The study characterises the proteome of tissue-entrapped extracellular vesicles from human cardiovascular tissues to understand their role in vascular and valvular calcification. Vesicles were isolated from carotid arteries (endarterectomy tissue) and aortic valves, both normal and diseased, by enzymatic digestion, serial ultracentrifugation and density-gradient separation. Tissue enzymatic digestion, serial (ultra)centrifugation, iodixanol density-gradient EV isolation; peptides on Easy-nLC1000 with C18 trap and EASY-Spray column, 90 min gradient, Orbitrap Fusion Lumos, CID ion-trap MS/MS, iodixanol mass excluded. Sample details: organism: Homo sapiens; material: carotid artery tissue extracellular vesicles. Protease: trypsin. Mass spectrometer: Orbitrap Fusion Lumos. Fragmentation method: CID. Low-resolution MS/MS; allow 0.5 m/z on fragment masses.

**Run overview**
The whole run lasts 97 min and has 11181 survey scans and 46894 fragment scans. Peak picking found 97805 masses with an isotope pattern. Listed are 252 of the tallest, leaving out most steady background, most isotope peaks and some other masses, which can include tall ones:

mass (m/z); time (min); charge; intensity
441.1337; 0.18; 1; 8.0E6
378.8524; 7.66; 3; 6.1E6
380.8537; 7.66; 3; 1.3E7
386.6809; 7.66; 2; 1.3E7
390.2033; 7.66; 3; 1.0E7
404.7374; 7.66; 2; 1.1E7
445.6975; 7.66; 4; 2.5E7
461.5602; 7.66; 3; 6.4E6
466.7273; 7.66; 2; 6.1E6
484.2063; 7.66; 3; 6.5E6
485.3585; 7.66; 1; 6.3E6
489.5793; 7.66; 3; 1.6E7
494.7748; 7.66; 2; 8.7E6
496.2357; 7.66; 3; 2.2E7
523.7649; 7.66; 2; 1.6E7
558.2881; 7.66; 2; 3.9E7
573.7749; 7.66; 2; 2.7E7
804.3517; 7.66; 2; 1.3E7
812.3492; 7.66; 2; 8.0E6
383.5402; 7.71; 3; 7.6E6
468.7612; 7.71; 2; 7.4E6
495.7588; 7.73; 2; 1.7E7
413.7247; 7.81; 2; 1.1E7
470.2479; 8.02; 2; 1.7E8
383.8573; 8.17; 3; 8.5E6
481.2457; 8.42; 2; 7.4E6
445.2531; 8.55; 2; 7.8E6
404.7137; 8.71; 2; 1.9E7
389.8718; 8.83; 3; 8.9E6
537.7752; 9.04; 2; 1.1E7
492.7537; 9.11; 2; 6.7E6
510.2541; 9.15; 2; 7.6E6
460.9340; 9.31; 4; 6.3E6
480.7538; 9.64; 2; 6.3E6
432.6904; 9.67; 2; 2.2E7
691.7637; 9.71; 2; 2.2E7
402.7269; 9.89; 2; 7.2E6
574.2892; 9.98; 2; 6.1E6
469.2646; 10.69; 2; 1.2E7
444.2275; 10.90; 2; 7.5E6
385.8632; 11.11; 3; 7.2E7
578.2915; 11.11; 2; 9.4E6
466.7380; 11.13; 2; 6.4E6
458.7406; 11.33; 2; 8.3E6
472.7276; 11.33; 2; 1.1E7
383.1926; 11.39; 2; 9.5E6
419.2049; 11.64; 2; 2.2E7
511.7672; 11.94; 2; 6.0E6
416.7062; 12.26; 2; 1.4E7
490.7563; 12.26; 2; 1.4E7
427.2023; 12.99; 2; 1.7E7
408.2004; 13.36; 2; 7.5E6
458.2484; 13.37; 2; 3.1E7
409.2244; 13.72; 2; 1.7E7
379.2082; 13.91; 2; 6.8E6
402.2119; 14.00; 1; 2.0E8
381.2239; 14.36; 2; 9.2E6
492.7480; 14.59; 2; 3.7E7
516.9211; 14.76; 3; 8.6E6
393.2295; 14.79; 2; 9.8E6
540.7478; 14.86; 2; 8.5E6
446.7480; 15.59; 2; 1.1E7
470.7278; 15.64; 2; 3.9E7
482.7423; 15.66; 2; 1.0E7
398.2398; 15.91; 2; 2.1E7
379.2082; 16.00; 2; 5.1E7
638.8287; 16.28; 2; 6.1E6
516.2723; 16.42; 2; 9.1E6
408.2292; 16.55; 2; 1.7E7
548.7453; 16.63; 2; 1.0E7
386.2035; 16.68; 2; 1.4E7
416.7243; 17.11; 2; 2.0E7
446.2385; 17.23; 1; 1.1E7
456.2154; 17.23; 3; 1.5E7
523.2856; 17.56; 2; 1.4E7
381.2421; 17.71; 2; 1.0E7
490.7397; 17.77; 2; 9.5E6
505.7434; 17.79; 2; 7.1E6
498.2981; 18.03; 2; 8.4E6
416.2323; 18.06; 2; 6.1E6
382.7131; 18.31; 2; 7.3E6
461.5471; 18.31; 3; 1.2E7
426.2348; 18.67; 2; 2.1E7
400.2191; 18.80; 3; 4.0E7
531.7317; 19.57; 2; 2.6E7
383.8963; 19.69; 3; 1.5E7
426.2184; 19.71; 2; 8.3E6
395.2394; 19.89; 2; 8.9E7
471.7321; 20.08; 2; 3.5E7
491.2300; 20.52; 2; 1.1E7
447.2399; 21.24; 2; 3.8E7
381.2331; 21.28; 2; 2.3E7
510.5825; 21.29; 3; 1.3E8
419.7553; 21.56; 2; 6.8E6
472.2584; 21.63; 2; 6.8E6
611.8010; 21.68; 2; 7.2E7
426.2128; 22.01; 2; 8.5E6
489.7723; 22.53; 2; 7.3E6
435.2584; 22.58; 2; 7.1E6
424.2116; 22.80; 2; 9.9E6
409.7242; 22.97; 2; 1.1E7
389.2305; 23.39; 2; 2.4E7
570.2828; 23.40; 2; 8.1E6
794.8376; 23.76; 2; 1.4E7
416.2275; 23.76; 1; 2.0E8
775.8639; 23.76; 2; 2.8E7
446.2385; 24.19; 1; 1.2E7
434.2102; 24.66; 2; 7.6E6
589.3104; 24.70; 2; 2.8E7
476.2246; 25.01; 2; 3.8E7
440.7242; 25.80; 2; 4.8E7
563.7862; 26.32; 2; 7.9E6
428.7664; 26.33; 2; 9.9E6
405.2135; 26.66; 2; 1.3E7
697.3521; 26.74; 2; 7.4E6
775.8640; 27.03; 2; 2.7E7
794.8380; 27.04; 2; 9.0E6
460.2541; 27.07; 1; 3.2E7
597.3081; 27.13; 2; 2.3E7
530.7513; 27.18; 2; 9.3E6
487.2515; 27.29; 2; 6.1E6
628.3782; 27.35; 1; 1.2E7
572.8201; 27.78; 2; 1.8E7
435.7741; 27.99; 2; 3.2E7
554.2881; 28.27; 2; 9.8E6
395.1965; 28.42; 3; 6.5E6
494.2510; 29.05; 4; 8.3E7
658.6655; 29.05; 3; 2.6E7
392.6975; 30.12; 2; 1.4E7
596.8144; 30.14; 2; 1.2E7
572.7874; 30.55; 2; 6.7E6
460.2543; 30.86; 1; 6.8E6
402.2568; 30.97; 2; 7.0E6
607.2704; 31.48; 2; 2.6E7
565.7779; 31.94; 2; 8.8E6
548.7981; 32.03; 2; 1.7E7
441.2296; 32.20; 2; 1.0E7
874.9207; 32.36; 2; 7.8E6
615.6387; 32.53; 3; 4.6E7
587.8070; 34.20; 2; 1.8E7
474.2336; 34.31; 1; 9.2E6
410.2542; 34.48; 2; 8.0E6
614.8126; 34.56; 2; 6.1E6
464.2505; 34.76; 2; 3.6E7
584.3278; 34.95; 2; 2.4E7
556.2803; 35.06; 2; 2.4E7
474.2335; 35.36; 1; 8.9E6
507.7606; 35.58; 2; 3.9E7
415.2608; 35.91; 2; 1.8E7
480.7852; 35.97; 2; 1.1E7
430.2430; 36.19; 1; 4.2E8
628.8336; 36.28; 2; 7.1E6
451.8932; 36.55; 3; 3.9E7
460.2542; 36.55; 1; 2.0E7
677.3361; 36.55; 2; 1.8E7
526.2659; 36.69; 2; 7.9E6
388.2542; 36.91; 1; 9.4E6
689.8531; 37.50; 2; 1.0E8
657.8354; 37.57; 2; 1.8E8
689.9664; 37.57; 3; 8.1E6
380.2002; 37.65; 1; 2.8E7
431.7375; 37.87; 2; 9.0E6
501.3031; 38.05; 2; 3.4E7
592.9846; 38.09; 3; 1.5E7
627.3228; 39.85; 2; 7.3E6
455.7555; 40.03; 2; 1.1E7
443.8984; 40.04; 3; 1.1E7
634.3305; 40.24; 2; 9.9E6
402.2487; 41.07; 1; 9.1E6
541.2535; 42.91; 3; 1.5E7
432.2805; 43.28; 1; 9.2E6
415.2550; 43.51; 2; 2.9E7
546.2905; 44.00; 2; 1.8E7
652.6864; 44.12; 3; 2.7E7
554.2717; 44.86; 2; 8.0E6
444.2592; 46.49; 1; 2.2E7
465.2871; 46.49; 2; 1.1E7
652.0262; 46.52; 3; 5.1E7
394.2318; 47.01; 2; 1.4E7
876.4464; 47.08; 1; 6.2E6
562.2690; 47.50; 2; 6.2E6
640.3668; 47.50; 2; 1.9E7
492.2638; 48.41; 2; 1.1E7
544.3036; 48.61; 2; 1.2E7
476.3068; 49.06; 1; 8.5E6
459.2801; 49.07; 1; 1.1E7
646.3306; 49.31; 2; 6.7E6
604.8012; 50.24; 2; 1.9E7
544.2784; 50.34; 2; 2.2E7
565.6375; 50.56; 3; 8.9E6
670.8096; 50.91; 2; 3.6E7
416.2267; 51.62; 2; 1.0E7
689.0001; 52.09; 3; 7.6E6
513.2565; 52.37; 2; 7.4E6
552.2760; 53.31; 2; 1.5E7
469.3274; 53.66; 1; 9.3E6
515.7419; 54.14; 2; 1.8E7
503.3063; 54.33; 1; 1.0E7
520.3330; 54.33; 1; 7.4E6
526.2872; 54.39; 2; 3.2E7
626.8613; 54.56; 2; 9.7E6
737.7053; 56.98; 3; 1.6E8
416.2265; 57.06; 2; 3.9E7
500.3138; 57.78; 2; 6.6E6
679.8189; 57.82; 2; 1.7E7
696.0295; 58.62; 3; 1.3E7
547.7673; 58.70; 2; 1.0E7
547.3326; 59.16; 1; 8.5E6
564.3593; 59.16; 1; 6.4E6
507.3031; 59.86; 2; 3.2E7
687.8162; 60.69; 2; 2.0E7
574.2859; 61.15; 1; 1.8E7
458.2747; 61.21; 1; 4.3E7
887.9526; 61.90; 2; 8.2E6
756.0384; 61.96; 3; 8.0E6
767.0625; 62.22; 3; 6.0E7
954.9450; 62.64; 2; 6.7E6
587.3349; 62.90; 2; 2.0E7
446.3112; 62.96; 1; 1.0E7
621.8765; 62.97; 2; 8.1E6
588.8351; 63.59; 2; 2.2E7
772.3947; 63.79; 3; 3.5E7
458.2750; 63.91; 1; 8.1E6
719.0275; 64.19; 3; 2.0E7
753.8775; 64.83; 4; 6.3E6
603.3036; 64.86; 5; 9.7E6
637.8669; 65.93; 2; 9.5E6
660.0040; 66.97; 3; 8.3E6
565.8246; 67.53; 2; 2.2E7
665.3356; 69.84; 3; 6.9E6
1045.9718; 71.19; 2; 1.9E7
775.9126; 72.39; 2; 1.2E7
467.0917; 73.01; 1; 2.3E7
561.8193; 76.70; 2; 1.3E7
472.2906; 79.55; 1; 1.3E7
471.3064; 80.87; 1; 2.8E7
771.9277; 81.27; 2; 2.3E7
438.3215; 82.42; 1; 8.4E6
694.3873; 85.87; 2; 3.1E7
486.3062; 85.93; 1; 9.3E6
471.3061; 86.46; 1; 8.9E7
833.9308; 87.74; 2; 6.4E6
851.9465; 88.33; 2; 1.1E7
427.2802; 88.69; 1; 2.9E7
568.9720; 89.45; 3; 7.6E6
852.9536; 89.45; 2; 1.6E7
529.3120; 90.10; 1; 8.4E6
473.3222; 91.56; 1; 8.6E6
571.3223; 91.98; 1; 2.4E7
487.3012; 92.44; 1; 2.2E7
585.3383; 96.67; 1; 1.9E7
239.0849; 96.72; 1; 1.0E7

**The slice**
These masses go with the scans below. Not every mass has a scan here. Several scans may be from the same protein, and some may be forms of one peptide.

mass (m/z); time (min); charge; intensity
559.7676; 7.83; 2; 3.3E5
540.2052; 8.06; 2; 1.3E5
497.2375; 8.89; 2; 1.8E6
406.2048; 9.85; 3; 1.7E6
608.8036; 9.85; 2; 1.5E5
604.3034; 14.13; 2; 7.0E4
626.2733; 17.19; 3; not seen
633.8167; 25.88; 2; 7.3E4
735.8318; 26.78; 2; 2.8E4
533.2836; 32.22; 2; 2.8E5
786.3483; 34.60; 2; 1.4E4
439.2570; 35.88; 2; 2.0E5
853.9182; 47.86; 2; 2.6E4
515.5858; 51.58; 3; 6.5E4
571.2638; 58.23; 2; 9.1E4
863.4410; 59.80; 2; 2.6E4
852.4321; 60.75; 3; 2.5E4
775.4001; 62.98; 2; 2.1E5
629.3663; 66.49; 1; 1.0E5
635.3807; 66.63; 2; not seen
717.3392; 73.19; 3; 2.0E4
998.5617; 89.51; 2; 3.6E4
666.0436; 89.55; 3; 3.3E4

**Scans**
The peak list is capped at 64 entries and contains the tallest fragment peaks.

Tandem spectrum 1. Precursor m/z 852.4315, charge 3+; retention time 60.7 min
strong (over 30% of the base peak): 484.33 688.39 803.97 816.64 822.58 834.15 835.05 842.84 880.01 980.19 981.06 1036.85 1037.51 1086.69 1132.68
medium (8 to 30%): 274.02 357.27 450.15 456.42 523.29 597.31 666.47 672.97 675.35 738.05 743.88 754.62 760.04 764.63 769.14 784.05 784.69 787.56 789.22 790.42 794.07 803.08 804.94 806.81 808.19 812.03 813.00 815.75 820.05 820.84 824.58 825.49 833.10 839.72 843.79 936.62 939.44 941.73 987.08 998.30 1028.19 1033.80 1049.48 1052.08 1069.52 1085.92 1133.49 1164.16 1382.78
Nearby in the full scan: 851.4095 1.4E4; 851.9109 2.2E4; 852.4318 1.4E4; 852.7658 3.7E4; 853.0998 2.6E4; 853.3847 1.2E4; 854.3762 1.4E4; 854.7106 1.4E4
Ions assigned: 794.07 -> y14(2+) | 822.58 -> y15(2+) +G | 880.01 -> y16(2+) +D | 936.62 -> y17(2+) +I | 980.19 -> y18(2+) +S | 1036.85 -> y19(2+) +L | 1085.92 -> y20(2+) +V | 484.33 -> b5 | 597.31 -> b6 +L | 666.47 -> b7-18
Putative IDs:
1) IGDVVLSIDGINAQGM[+31.9898]THLEAQNK, probability 0.35

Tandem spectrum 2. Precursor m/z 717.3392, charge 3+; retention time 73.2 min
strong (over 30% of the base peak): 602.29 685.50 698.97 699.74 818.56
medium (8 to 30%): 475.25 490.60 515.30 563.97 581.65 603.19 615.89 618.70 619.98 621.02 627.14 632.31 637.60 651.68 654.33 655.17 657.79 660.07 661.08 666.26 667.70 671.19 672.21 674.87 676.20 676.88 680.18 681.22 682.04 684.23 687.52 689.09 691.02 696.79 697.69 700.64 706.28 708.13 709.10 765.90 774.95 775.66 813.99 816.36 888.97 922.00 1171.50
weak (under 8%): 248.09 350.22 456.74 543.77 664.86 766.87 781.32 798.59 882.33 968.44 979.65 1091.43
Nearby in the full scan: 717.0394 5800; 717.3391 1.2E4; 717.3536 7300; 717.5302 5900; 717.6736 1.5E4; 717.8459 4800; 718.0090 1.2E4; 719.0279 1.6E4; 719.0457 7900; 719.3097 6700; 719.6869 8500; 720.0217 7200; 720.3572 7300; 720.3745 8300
Ions assigned: 515.30 -> y5 | 602.29 -> y6 +S | 816.36 -> y8 +TL | 979.65 -> y9 +Y | 490.60 -> y9(2+) | 563.97 -> y10(2+) +F | 1171.50 -> b9 | 667.70 -> b10(2+) +Y | 774.95 -> b12(2+) +TL | 818.56 -> b13(2+) +S | 798.59 -> y8-18 | 765.90 -> b12-18(2+) | 603.19 -> y6 M+1
Putative IDs:
1) DKP[+15.9949]M[+15.9949]YDEIFYTLSPVDGK, probability 0.25

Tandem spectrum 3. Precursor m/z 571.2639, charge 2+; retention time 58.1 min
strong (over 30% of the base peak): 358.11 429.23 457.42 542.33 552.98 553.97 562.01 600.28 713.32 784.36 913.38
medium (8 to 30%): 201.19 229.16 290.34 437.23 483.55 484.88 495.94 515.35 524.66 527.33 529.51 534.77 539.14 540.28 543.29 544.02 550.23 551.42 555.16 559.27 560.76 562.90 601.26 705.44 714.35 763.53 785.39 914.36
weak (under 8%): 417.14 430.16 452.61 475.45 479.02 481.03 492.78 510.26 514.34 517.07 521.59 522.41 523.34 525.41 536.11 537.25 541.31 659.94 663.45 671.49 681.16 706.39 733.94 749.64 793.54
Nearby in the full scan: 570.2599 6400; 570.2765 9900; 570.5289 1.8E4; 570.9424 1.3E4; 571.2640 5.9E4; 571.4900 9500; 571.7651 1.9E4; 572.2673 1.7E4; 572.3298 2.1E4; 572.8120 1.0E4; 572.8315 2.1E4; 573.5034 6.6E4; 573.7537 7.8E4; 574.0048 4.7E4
Ions assigned: 437.23 -> y3 +FDR | 600.28 -> y4 +M[+31.9898] | 713.32 -> y5 +L | 784.36 -> y6 +A | 913.38 -> y7 +E | 457.42 -> y7(2+) | 229.16 -> b2 +DL | 358.11 -> b3 +E | 429.23 -> b4 +A | 542.33 -> b5 +L | 705.44 -> b6 +M[+31.9898] | 201.19 -> a2 | 562.01 -> p-18(2+) | 430.16 -> b4 M+1 | 543.29 -> b5 M+1 | 601.26 -> y4 M+1 | 714.35 -> y5 M+1 | 785.39 -> y6 M+1 | 914.36 -> y7 M+1
Putative IDs:
1) DLEALM[+31.9898]FDR, probability 0.90

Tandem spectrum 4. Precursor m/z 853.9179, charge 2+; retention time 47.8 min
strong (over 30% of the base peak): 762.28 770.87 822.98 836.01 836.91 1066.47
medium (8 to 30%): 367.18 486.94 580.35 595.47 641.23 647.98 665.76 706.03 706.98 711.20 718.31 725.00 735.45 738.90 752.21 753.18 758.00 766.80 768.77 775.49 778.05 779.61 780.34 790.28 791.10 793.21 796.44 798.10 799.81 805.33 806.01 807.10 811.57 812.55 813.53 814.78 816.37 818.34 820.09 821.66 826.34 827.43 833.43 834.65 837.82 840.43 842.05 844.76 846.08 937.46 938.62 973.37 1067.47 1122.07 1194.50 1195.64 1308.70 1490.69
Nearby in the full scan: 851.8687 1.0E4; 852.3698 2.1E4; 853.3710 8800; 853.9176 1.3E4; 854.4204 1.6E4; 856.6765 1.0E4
Ions assigned: 735.45 -> y7 | 937.46 -> y9 +DS | 1066.47 -> y10 +E | 1194.50 -> y11 +Q | 818.34 -> y16(2+) | 641.23 -> b7 | 718.31 -> y7-17 | 805.33 -> y8-17 | 844.76 -> p-18(2+) | 938.62 -> y9 M+1 | 1067.47 -> y10 M+1 | 1195.64 -> y11 M+1
Putative IDs:
1) AAAGELQEDSGLM[+31.9898]ALAK, probability 0.35

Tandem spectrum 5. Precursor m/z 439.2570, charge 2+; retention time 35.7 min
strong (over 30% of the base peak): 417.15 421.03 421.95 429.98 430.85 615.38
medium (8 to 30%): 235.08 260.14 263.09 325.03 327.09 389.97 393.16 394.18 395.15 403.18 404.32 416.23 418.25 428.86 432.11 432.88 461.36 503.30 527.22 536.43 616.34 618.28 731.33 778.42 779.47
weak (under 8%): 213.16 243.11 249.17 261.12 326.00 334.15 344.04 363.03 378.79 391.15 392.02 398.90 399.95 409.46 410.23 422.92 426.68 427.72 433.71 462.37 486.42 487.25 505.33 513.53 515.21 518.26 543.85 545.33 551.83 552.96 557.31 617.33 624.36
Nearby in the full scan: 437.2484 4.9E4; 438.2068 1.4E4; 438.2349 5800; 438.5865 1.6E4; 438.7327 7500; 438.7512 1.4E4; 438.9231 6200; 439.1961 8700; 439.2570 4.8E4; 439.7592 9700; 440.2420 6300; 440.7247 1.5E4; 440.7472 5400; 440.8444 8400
Ions assigned: 260.14 -> y2 +LK | 486.42 -> y4 +LL | 615.38 -> y5 +E | 778.42 -> y6 +M[+31.9898] | 389.97 -> y6(2+) | 263.09 -> b2 +VM[+31.9898] | 505.33 -> b4 +EL | 618.28 -> b5 +L | 731.33 -> b6 +L | 243.11 -> y2-17 | 235.08 -> a2 | 429.98 -> p-18(2+) | 616.34 -> y5 M+1 | 779.47 -> y6 M+1
Putative IDs:
1) VM[+31.9898]ELLLK, probability 0.90

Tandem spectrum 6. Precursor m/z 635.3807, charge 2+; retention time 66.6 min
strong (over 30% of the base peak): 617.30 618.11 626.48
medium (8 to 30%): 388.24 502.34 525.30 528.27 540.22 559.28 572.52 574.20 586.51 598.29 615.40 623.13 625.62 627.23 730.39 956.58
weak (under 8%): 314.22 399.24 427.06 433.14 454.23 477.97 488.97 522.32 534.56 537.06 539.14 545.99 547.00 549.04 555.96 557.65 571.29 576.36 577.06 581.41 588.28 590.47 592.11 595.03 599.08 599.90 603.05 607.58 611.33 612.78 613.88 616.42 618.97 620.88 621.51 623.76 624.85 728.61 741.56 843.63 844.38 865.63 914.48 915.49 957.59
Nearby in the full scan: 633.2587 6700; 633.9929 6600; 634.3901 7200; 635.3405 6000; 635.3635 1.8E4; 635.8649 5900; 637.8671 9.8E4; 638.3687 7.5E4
Ions assigned: none made
Putative IDs: no confident match

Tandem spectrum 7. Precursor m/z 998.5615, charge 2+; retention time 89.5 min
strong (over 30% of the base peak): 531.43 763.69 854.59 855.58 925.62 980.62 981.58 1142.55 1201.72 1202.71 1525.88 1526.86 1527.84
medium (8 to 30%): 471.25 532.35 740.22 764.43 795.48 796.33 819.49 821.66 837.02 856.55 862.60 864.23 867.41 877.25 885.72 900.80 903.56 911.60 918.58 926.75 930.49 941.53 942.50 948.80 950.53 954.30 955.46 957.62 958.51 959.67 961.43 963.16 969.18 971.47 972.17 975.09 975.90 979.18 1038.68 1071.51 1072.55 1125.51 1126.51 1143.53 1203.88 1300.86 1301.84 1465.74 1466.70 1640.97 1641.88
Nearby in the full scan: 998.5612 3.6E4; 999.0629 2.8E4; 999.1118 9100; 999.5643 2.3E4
Ions assigned: 531.43 -> y5 | 854.59 -> y8 +PLI | 925.62 -> y9 +A | 1038.68 -> y10 +L | 1201.72 -> y11 +M[+31.9898] | 1300.86 -> y12 +V | 1525.88 -> y14 +PQ | 763.69 -> y14(2+) | 1640.97 -> y15 +D | 471.25 -> b4 | 795.48 -> b7 +PQV | 958.51 -> b8 +M[+31.9898] | 1071.51 -> b9 +L | 1142.55 -> b10 +A | 1465.74 -> b13 +PLI | 1125.51 -> b10-17 | 930.49 -> a8 | 532.35 -> y5 M+1 | 855.58 -> y8 M+1 | 926.75 -> y9 M+1 | 1126.51 -> b10-17 M+1 | 1143.53 -> b10 M+1 | 1202.71 -> y11 M+1 | 1466.70 -> b13 M+1 | 1526.86 -> y14 M+1
Putative IDs:
1) INQDPQVM[+31.9898]LAPLISIALK, probability 0.90

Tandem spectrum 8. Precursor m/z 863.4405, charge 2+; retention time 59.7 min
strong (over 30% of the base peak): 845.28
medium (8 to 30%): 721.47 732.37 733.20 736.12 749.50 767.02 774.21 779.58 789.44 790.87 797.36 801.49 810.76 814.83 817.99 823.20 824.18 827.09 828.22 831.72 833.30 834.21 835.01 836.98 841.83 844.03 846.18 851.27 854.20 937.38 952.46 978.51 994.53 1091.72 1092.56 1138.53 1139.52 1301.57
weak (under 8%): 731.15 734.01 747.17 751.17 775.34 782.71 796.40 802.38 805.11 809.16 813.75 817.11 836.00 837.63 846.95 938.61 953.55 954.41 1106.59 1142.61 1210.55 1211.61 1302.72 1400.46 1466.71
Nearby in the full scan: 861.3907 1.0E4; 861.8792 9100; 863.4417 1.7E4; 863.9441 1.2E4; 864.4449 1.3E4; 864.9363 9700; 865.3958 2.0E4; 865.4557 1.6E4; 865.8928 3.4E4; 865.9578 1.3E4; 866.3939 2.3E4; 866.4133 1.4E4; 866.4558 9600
Ions assigned: 732.37 -> y6 | 789.44 -> y7 +G | 952.46 -> y8 +Y | 1138.53 -> y10 +DA | 1301.57 -> y11 +M[+31.9898] | 937.38 -> b8 | 994.53 -> b9 +G | 1210.55 -> b11 +SE | 953.55 -> y8 M+1 | 1211.61 -> b11 M+1 | 1302.72 -> y11 M+1
Putative IDs:
1) IIVVM[+31.9898]DAYGSELVER, probability 0.90

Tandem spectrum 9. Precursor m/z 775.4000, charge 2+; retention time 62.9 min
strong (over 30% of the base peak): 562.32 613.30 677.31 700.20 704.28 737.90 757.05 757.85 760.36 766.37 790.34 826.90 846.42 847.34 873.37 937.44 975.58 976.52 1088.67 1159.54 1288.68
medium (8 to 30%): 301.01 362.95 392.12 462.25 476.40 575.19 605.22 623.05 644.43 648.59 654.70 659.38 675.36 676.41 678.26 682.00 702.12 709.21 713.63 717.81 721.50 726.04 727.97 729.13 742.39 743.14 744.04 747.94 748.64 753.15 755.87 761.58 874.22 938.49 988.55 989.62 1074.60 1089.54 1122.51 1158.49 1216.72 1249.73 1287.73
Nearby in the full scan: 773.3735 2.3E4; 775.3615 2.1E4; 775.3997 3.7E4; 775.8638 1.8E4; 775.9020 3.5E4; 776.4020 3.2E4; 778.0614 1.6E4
Ions assigned: 301.01 -> y3 +GPK | 846.42 -> y8 | 975.58 -> y9 +E | 1088.67 -> y10 +L | 1159.54 -> y11 +A | 1216.72 -> y12 +G | 1287.73 -> y13 +A | 644.43 -> y13(2+) | 726.04 -> y14(2+) +M[+31.9898] | 462.25 -> b5 | 575.19 -> b6 +L | 704.28 -> b7 +E | 1249.73 -> b12 | 1288.68 -> b13-18 | 766.37 -> p-18(2+) | 847.34 -> y8 M+1 | 976.52 -> y9 M+1 | 1089.54 -> y10 M+1
Putative IDs:
1) VM[+31.9898]AGALEGDLFIGPK, probability 0.45
2) VM[+31.9898]AGALEGDIFIGPK, probability 0.45
I/L variants: identical fragment masses.

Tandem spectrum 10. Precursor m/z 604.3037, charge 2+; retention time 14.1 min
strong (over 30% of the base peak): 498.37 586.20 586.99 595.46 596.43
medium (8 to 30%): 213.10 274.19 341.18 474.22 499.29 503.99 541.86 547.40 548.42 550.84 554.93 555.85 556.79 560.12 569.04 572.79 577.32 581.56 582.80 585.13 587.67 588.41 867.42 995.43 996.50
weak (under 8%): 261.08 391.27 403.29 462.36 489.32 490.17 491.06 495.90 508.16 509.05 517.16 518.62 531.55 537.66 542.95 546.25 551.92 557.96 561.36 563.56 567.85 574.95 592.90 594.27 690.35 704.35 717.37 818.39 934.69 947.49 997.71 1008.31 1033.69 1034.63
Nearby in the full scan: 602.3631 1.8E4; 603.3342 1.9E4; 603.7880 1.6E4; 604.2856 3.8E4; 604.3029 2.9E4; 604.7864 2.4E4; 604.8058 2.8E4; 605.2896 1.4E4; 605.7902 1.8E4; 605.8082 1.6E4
Ions assigned: 274.19 -> y2 +VR | 403.29 -> y3 +E | 474.22 -> y4 +A | 704.35 -> y6 +TE | 867.42 -> y7 +M[+31.9898] | 995.43 -> y8 +Q | 498.37 -> y8(2+) | 213.10 -> b2 +IV | 341.18 -> b3 +Q | 586.20 -> y5-17 | 717.37 -> b6-17 | 595.46 -> p-18(2+) | 996.50 -> y8 M+1
Putative IDs:
1) IVQM[+31.9898]TEAEVR, probability 0.90

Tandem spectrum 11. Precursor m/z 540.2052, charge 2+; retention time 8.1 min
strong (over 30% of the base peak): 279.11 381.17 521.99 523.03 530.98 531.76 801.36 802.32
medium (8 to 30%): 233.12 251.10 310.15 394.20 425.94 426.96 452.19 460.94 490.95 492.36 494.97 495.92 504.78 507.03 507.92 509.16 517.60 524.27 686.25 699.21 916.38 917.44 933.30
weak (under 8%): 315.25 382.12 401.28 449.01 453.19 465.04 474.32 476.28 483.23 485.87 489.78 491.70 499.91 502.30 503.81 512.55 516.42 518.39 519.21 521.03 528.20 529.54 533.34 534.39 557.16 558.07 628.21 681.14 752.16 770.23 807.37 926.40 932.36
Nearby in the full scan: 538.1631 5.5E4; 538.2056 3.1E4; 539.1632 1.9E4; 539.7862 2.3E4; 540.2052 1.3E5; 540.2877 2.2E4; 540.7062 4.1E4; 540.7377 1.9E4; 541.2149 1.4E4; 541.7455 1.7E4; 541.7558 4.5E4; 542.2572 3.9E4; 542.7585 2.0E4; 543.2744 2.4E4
Ions assigned: 310.15 -> y2 +M[+31.9898]K | 381.17 -> y3 +A | 686.25 -> y6 +M[+15.9949]AS | 801.36 -> y7 +D | 401.28 -> y7(2+) | 916.38 -> y8 +D | 279.11 -> b2 +YD | 394.20 -> b3 +D | 699.21 -> b6 +M[+15.9949]AS | 770.23 -> b7 +A | 933.30 -> b8 +M[+31.9898] | 681.14 -> b6-18 | 251.10 -> a2 | 530.98 -> p-18(2+) | 382.12 -> y3 M+1 | 802.32 -> y7 M+1 | 917.44 -> y8 M+1
Putative IDs:
1) YDDM[+15.9949]ASAM[+31.9898]K, probability 0.90

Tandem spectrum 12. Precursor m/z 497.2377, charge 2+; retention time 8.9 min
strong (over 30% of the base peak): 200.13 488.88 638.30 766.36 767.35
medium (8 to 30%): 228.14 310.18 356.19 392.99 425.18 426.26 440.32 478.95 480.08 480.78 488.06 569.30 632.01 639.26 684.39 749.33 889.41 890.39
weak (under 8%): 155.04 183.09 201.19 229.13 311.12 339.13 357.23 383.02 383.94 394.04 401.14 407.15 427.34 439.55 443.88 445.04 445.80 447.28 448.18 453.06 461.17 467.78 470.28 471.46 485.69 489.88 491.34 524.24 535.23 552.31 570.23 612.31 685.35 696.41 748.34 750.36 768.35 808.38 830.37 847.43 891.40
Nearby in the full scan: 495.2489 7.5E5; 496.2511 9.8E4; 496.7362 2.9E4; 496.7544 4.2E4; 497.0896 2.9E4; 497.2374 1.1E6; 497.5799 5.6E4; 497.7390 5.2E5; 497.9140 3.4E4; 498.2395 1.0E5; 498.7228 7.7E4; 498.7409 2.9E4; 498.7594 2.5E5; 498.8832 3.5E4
Ions assigned: 310.18 -> y2 +M[+31.9898]K | 425.18 -> y3 +D | 524.24 -> y4 +V | 638.30 -> y5 +N | 766.36 -> y6 +Q | 440.32 -> y7(2+) +L | 228.14 -> b2 +NL | 356.19 -> b3 +Q | 470.28 -> b4 +N | 569.30 -> b5 +V | 684.39 -> b6 +D | 847.43 -> b7 +M[+31.9898] | 407.15 -> y3-18 | 748.34 -> y6-18 | 749.33 -> y6-17 | 339.13 -> b3-17 | 552.31 -> b5-17 | 830.37 -> b7-17 | 200.13 -> a2 | 488.06 -> p-18(2+) | 357.23 -> b3 M+1 | 570.23 -> b5 M+1 | 639.26 -> y5 M+1 | 685.35 -> b6 M+1 | 750.36 -> y6-17 M+1 | 767.35 -> y6 M+1
Putative IDs:
1) NLQNVDM[+31.9898]K, probability 0.90

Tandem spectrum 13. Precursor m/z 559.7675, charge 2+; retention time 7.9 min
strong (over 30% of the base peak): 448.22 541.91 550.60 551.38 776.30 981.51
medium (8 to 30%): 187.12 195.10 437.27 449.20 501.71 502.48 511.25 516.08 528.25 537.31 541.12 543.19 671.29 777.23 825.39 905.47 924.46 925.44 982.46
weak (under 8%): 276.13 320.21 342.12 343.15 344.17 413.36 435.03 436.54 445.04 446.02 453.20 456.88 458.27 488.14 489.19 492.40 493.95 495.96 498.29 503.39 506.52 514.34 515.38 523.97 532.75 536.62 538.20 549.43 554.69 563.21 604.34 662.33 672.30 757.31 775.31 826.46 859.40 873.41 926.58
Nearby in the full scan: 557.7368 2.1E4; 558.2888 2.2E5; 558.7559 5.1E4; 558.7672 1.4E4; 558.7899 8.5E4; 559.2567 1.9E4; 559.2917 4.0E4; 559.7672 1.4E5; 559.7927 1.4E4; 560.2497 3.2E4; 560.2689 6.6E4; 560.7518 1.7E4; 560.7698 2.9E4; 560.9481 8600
Ions assigned: 448.22 -> y4 | 563.21 -> y5 +D | 662.33 -> y6 +V | 825.39 -> y7 +M[+31.9898] | 924.46 -> y8 +V | 981.51 -> y9 +G | 195.10 -> b2 +HG | 671.29 -> b6 | 528.25 -> a5 | 550.60 -> p-18(2+) | 449.20 -> y4 M+1 | 672.30 -> b6 M+1 | 826.46 -> y7 M+1 | 925.44 -> y8 M+1 | 982.46 -> y9 M+1
Putative IDs:
1) HGVM[+31.9898]VDATTR, probability 0.90

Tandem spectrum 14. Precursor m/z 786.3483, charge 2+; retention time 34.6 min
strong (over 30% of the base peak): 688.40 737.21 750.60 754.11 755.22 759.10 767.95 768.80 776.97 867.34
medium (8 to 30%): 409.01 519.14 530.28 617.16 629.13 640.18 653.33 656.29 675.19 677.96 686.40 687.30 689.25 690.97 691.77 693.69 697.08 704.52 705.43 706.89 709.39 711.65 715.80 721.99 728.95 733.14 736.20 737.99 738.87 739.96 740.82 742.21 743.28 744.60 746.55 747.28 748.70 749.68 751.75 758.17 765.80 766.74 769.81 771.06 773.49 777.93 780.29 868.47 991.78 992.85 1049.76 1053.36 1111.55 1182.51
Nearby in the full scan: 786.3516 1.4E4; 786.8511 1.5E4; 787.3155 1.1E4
Ions assigned: 530.28 -> y4 | 617.16 -> y5 +S | 780.29 -> y6 +M[+31.9898] | 867.34 -> y7 +S | 1053.36 -> y9 +SV | 1182.51 -> y10 +E | 656.29 -> y11(2+) +E | 519.14 -> b4 | 687.30 -> b6-18 | 776.97 -> p-18(2+) | 868.47 -> y7 M+1
Putative IDs:
1) FLEESVSM[+31.9898]SPEER, probability 0.90

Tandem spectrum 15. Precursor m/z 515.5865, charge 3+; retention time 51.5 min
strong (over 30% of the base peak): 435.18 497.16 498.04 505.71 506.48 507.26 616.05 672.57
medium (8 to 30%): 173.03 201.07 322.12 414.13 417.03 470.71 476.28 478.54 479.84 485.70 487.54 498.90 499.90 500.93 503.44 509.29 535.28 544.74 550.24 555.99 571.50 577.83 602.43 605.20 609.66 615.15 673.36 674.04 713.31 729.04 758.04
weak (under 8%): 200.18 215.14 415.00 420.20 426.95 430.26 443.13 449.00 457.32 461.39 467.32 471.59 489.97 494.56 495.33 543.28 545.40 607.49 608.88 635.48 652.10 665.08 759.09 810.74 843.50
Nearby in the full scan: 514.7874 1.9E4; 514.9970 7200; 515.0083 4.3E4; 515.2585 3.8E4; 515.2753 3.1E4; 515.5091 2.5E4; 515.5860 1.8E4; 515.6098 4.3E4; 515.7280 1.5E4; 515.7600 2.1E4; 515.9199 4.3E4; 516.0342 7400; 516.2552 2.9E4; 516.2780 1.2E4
Ions assigned: 322.12 -> y2 +FR | 435.18 -> y3 +L | 550.24 -> y4 +D | 713.31 -> y5 +M[+31.9898] | 414.13 -> y6(2+) +N | 470.71 -> y7(2+) +L | 535.28 -> y8(2+) +E | 200.18 -> b2 +AK | 476.28 -> b4 +FE | 605.20 -> b5 +E | 498.04 -> b8(2+) +LNM[+31.9898] | 555.99 -> b9(2+) +D
Putative IDs:
1) AKFEELNM[+31.9898]DLFR, probability 0.90

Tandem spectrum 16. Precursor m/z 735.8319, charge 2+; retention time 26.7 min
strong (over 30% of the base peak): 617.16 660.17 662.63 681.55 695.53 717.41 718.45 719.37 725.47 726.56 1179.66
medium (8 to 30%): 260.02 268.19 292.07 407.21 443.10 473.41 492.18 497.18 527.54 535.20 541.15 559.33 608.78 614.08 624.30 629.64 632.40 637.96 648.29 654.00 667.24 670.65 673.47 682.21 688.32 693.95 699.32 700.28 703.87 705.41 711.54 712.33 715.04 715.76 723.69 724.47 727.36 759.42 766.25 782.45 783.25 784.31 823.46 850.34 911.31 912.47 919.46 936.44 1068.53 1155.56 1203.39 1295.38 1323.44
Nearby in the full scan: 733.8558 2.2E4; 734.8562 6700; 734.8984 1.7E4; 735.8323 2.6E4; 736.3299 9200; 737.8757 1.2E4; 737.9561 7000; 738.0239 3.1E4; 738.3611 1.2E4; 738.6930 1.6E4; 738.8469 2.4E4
Ions assigned: 624.30 -> y5 | 695.53 -> y6 +A | 823.46 -> y7 +Q | 936.44 -> y8 +L | 1179.66 -> y10 +DQ | 292.07 -> b2 +M[+31.9898]Q | 407.21 -> b3 +D | 535.20 -> b4 +Q | 648.29 -> b5 +L | 759.42 -> b6-17 | 726.56 -> p-18(2+)
Putative IDs:
1) M[+31.9898]QDQLQAQDFSK, probability 0.90

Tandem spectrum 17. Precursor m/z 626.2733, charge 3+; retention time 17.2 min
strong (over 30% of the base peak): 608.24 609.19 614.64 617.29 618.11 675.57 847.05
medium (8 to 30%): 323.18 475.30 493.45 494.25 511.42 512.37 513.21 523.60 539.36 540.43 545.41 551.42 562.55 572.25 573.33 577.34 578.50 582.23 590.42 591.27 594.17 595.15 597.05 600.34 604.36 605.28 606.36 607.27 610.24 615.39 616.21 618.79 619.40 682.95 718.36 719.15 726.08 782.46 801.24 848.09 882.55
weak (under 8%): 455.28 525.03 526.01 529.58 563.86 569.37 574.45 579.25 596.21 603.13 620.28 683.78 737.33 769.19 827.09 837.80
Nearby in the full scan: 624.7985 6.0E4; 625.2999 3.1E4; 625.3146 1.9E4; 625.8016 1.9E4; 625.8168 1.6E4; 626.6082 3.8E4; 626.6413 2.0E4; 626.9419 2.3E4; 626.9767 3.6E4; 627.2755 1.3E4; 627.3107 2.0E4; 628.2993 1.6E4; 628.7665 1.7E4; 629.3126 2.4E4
Ions assigned: 801.24 -> y7 | 540.43 -> y9(2+) +YD | 682.95 -> y11(2+) +ER | 718.36 -> y12(2+) +A | 782.46 -> y13(2+) +Q | 847.05 -> y14(2+) +E | 882.55 -> y15(2+) +A | 513.21 -> b5 | 837.80 -> y14-18(2+)
Putative IDs:
1) LAEQAERYDDM[+31.9898]ASAM[+15.9949]K, probability 0.85

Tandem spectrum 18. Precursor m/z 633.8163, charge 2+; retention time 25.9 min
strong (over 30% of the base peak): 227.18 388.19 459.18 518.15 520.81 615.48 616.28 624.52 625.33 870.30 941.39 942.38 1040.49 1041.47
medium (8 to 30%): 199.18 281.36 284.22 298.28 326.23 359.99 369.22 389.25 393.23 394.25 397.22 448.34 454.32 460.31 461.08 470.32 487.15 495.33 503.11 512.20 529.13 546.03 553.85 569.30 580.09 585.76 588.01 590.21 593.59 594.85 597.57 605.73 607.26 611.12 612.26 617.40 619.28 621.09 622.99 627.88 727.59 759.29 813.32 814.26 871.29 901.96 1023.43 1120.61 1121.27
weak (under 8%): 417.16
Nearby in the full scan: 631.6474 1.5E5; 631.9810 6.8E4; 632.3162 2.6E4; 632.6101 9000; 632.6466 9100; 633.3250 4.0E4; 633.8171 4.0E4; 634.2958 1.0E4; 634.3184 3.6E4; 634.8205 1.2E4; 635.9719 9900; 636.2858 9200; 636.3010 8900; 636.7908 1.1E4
Ions assigned: 448.34 -> y4 | 611.12 -> y5 +M[+31.9898] | 813.32 -> y7 +DS | 870.30 -> y8 +G | 941.39 -> y9 +A | 1040.49 -> y10 +V | 520.81 -> y10(2+) | 227.18 -> b2 +IL | 326.23 -> b3 +V | 397.22 -> b4 +A | 454.32 -> b5 +G | 569.30 -> b6 +D | 1120.61 -> b11 | 1023.43 -> y10-17 | 199.18 -> a2 | 298.28 -> a3 | 369.22 -> a4 | 624.52 -> p-18(2+) | 871.29 -> y8 M+1 | 942.38 -> y9 M+1 | 1041.47 -> y10 M+1
Putative IDs:
1) ILVAGDSM[+31.9898]DSVK, probability 0.90

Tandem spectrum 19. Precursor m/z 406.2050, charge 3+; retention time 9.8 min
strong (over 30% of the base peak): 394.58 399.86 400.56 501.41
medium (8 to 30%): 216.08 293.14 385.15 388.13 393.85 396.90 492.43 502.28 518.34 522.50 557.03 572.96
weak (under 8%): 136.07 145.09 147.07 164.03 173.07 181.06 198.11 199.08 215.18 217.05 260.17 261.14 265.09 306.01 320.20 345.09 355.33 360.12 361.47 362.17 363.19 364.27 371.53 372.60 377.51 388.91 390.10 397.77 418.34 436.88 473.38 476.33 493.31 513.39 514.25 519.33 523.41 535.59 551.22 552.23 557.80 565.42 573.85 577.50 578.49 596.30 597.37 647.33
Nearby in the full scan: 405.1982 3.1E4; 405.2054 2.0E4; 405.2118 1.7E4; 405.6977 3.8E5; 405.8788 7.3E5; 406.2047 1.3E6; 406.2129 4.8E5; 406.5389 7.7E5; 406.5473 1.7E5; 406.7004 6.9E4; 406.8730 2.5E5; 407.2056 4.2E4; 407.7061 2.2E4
Ions assigned: 147.07 -> y1 +K | 360.12 -> y3 +VN | 473.38 -> y4 +L | 436.88 -> y7(2+) +M[+15.9949]VH[+15.9949] | 501.41 -> y8(2+) +E | 565.42 -> y9(2+) +Q | 216.08 -> b2 +SQ | 492.43 -> y8-18(2+) or b4 | 400.56 -> p-18(3+)
Putative IDs:
1) SQEM[+15.9949]VH[+15.9949]LVNK, probability 0.70

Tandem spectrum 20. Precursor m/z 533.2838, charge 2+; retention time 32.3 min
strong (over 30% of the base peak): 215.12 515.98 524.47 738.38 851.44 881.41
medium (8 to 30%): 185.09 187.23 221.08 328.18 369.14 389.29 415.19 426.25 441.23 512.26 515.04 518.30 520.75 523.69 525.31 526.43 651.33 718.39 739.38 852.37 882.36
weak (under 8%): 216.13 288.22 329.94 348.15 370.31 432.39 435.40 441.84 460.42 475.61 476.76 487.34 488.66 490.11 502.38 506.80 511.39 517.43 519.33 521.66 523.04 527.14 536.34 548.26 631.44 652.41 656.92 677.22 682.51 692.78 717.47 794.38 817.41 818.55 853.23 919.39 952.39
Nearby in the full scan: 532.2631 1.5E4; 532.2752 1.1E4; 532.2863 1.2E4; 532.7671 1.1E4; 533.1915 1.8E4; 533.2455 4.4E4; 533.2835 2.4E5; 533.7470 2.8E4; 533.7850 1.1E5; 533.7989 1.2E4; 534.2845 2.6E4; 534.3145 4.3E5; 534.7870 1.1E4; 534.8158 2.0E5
Ions assigned: 288.22 -> y2 +LR | 389.29 -> y3 +T | 518.30 -> y4 +E | 631.44 -> y5 +L | 794.38 -> y6 +M[+31.9898] | 881.41 -> y7 +S | 441.23 -> y7(2+) | 952.39 -> y8 +A | 476.76 -> y8(2+) | 185.09 -> b2 +LA | 548.26 -> b5 +SM[+31.9898]L | 677.22 -> b6 +E | 524.47 -> p-18(2+) | 519.33 -> y4 M+1 | 882.36 -> y7 M+1
Putative IDs:
1) LASM[+31.9898]LETLR, probability 0.90

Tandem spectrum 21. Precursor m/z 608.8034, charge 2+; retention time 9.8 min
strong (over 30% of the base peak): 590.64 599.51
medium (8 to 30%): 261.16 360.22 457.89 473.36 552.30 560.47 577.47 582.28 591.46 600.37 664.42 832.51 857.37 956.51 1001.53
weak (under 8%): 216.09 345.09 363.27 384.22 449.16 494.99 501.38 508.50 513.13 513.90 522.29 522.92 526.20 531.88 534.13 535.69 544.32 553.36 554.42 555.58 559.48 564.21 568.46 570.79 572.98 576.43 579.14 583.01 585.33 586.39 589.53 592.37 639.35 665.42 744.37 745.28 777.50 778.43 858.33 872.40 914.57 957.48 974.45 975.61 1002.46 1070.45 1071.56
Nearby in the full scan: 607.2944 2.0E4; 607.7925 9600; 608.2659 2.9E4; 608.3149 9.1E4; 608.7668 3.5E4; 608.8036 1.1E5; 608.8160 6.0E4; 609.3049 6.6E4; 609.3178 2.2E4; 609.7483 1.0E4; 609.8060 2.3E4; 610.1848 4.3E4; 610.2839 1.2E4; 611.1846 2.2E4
Ions assigned: 261.16 -> y2 +NK | 360.22 -> y3 +V | 473.36 -> y4 +L | 363.27 -> y6(2+) +VH[+15.9949] | 872.40 -> y7 +M[+15.9949] | 1001.53 -> y8 +E | 216.09 -> b2 +SQ | 345.09 -> b3 +E | 744.37 -> b6 +M[+15.9949]VH[+15.9949] | 857.37 -> b7 +L | 956.51 -> b8 +V | 1070.45 -> b9 +N | 599.51 -> p-18(2+) | 745.28 -> b6 M+1 | 858.33 -> b7 M+1 | 957.48 -> b8 M+1 | 1002.46 -> y8 M+1
Putative IDs:
1) SQEM[+15.9949]VH[+15.9949]LVNK, probability 0.85

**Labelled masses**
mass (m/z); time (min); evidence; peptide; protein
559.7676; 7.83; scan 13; HGVM[+31.9898]VDATTR; ANK1
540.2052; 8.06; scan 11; YDDM[+15.9949]ASAM[+31.9898]K; YWHAH
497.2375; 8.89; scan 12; NLQNVDM[+31.9898]K; CD44
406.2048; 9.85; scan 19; SQEM[+15.9949]VH[+15.9949]LVNK (uncertain); CD44, if the peptide is right
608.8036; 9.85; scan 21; SQEM[+15.9949]VH[+15.9949]LVNK; CD44
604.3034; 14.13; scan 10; IVQM[+31.9898]TEAEVR; PPP1CB
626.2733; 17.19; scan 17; LAEQAERYDDM[+31.9898]ASAM[+15.9949]K; YWHAH
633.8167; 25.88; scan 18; ILVAGDSM[+31.9898]DSVK; AP2A1
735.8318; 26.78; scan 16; M[+31.9898]QDQLQAQDFSK; EHD3
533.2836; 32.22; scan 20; LASM[+31.9898]LETLR; CAVIN3
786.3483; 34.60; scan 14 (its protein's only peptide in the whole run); FLEESVSM[+31.9898]SPEER; UCHL3 (rests on one peptide)
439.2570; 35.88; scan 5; VM[+31.9898]ELLLK; ANK1 (or a close relative)
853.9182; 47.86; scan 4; AAAGELQEDSGLM[+31.9898]ALAK (only a guess); EFHD1, if the peptide is right
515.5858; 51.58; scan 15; AKFEELNM[+31.9898]DLFR; HSPA5
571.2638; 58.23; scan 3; DLEALM[+31.9898]FDR; PGM1
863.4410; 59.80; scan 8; IIVVM[+31.9898]DAYGSELVER; ACSL1
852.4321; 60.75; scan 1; IGDVVLSIDGINAQGM[+31.9898]THLEAQNK (only a guess); PDLIM5, if the peptide is right
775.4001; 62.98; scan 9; VM[+31.9898]AGALEGDLFIGPK (I or L uncertain); ACTR1A (or a close relative)
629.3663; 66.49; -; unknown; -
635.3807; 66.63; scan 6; unknown; -
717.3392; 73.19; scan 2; DKP[+15.9949]M[+15.9949]YDEIFYTLSPVDGK (only a guess); EHD3, if the peptide is right
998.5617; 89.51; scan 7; INQDPQVM[+31.9898]LAPLISIALK; PGM1
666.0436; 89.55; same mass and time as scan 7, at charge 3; INQDPQVM[+31.9898]LAPLISIALK; PGM1

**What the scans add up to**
- Scans 3 and 7: 2 peptides of Phosphoglucomutase-1 (PGM1, P36871). These scans cover residues 444-452 and 528-545 of its 562 residues.
- Scans 5 and 13: 2 peptides of Ankyrin-1 (ANK1, P16157). These scans cover residues 386-392 and 690-699 of its 1881 residues. 1 of the peptides could also come from a close relative.
- Scans 11 and 17: 2 peptides of 14-3-3 protein eta (YWHAH, Q04917). These scans cover residues 13-28 of its 246 residues.
- Scans 12 and 21: 2 peptides of CD44 antigen (CD44, P16070). These scans cover residues 706-715 and 732-739 of its 742 residues. Scan 19 may belong here too.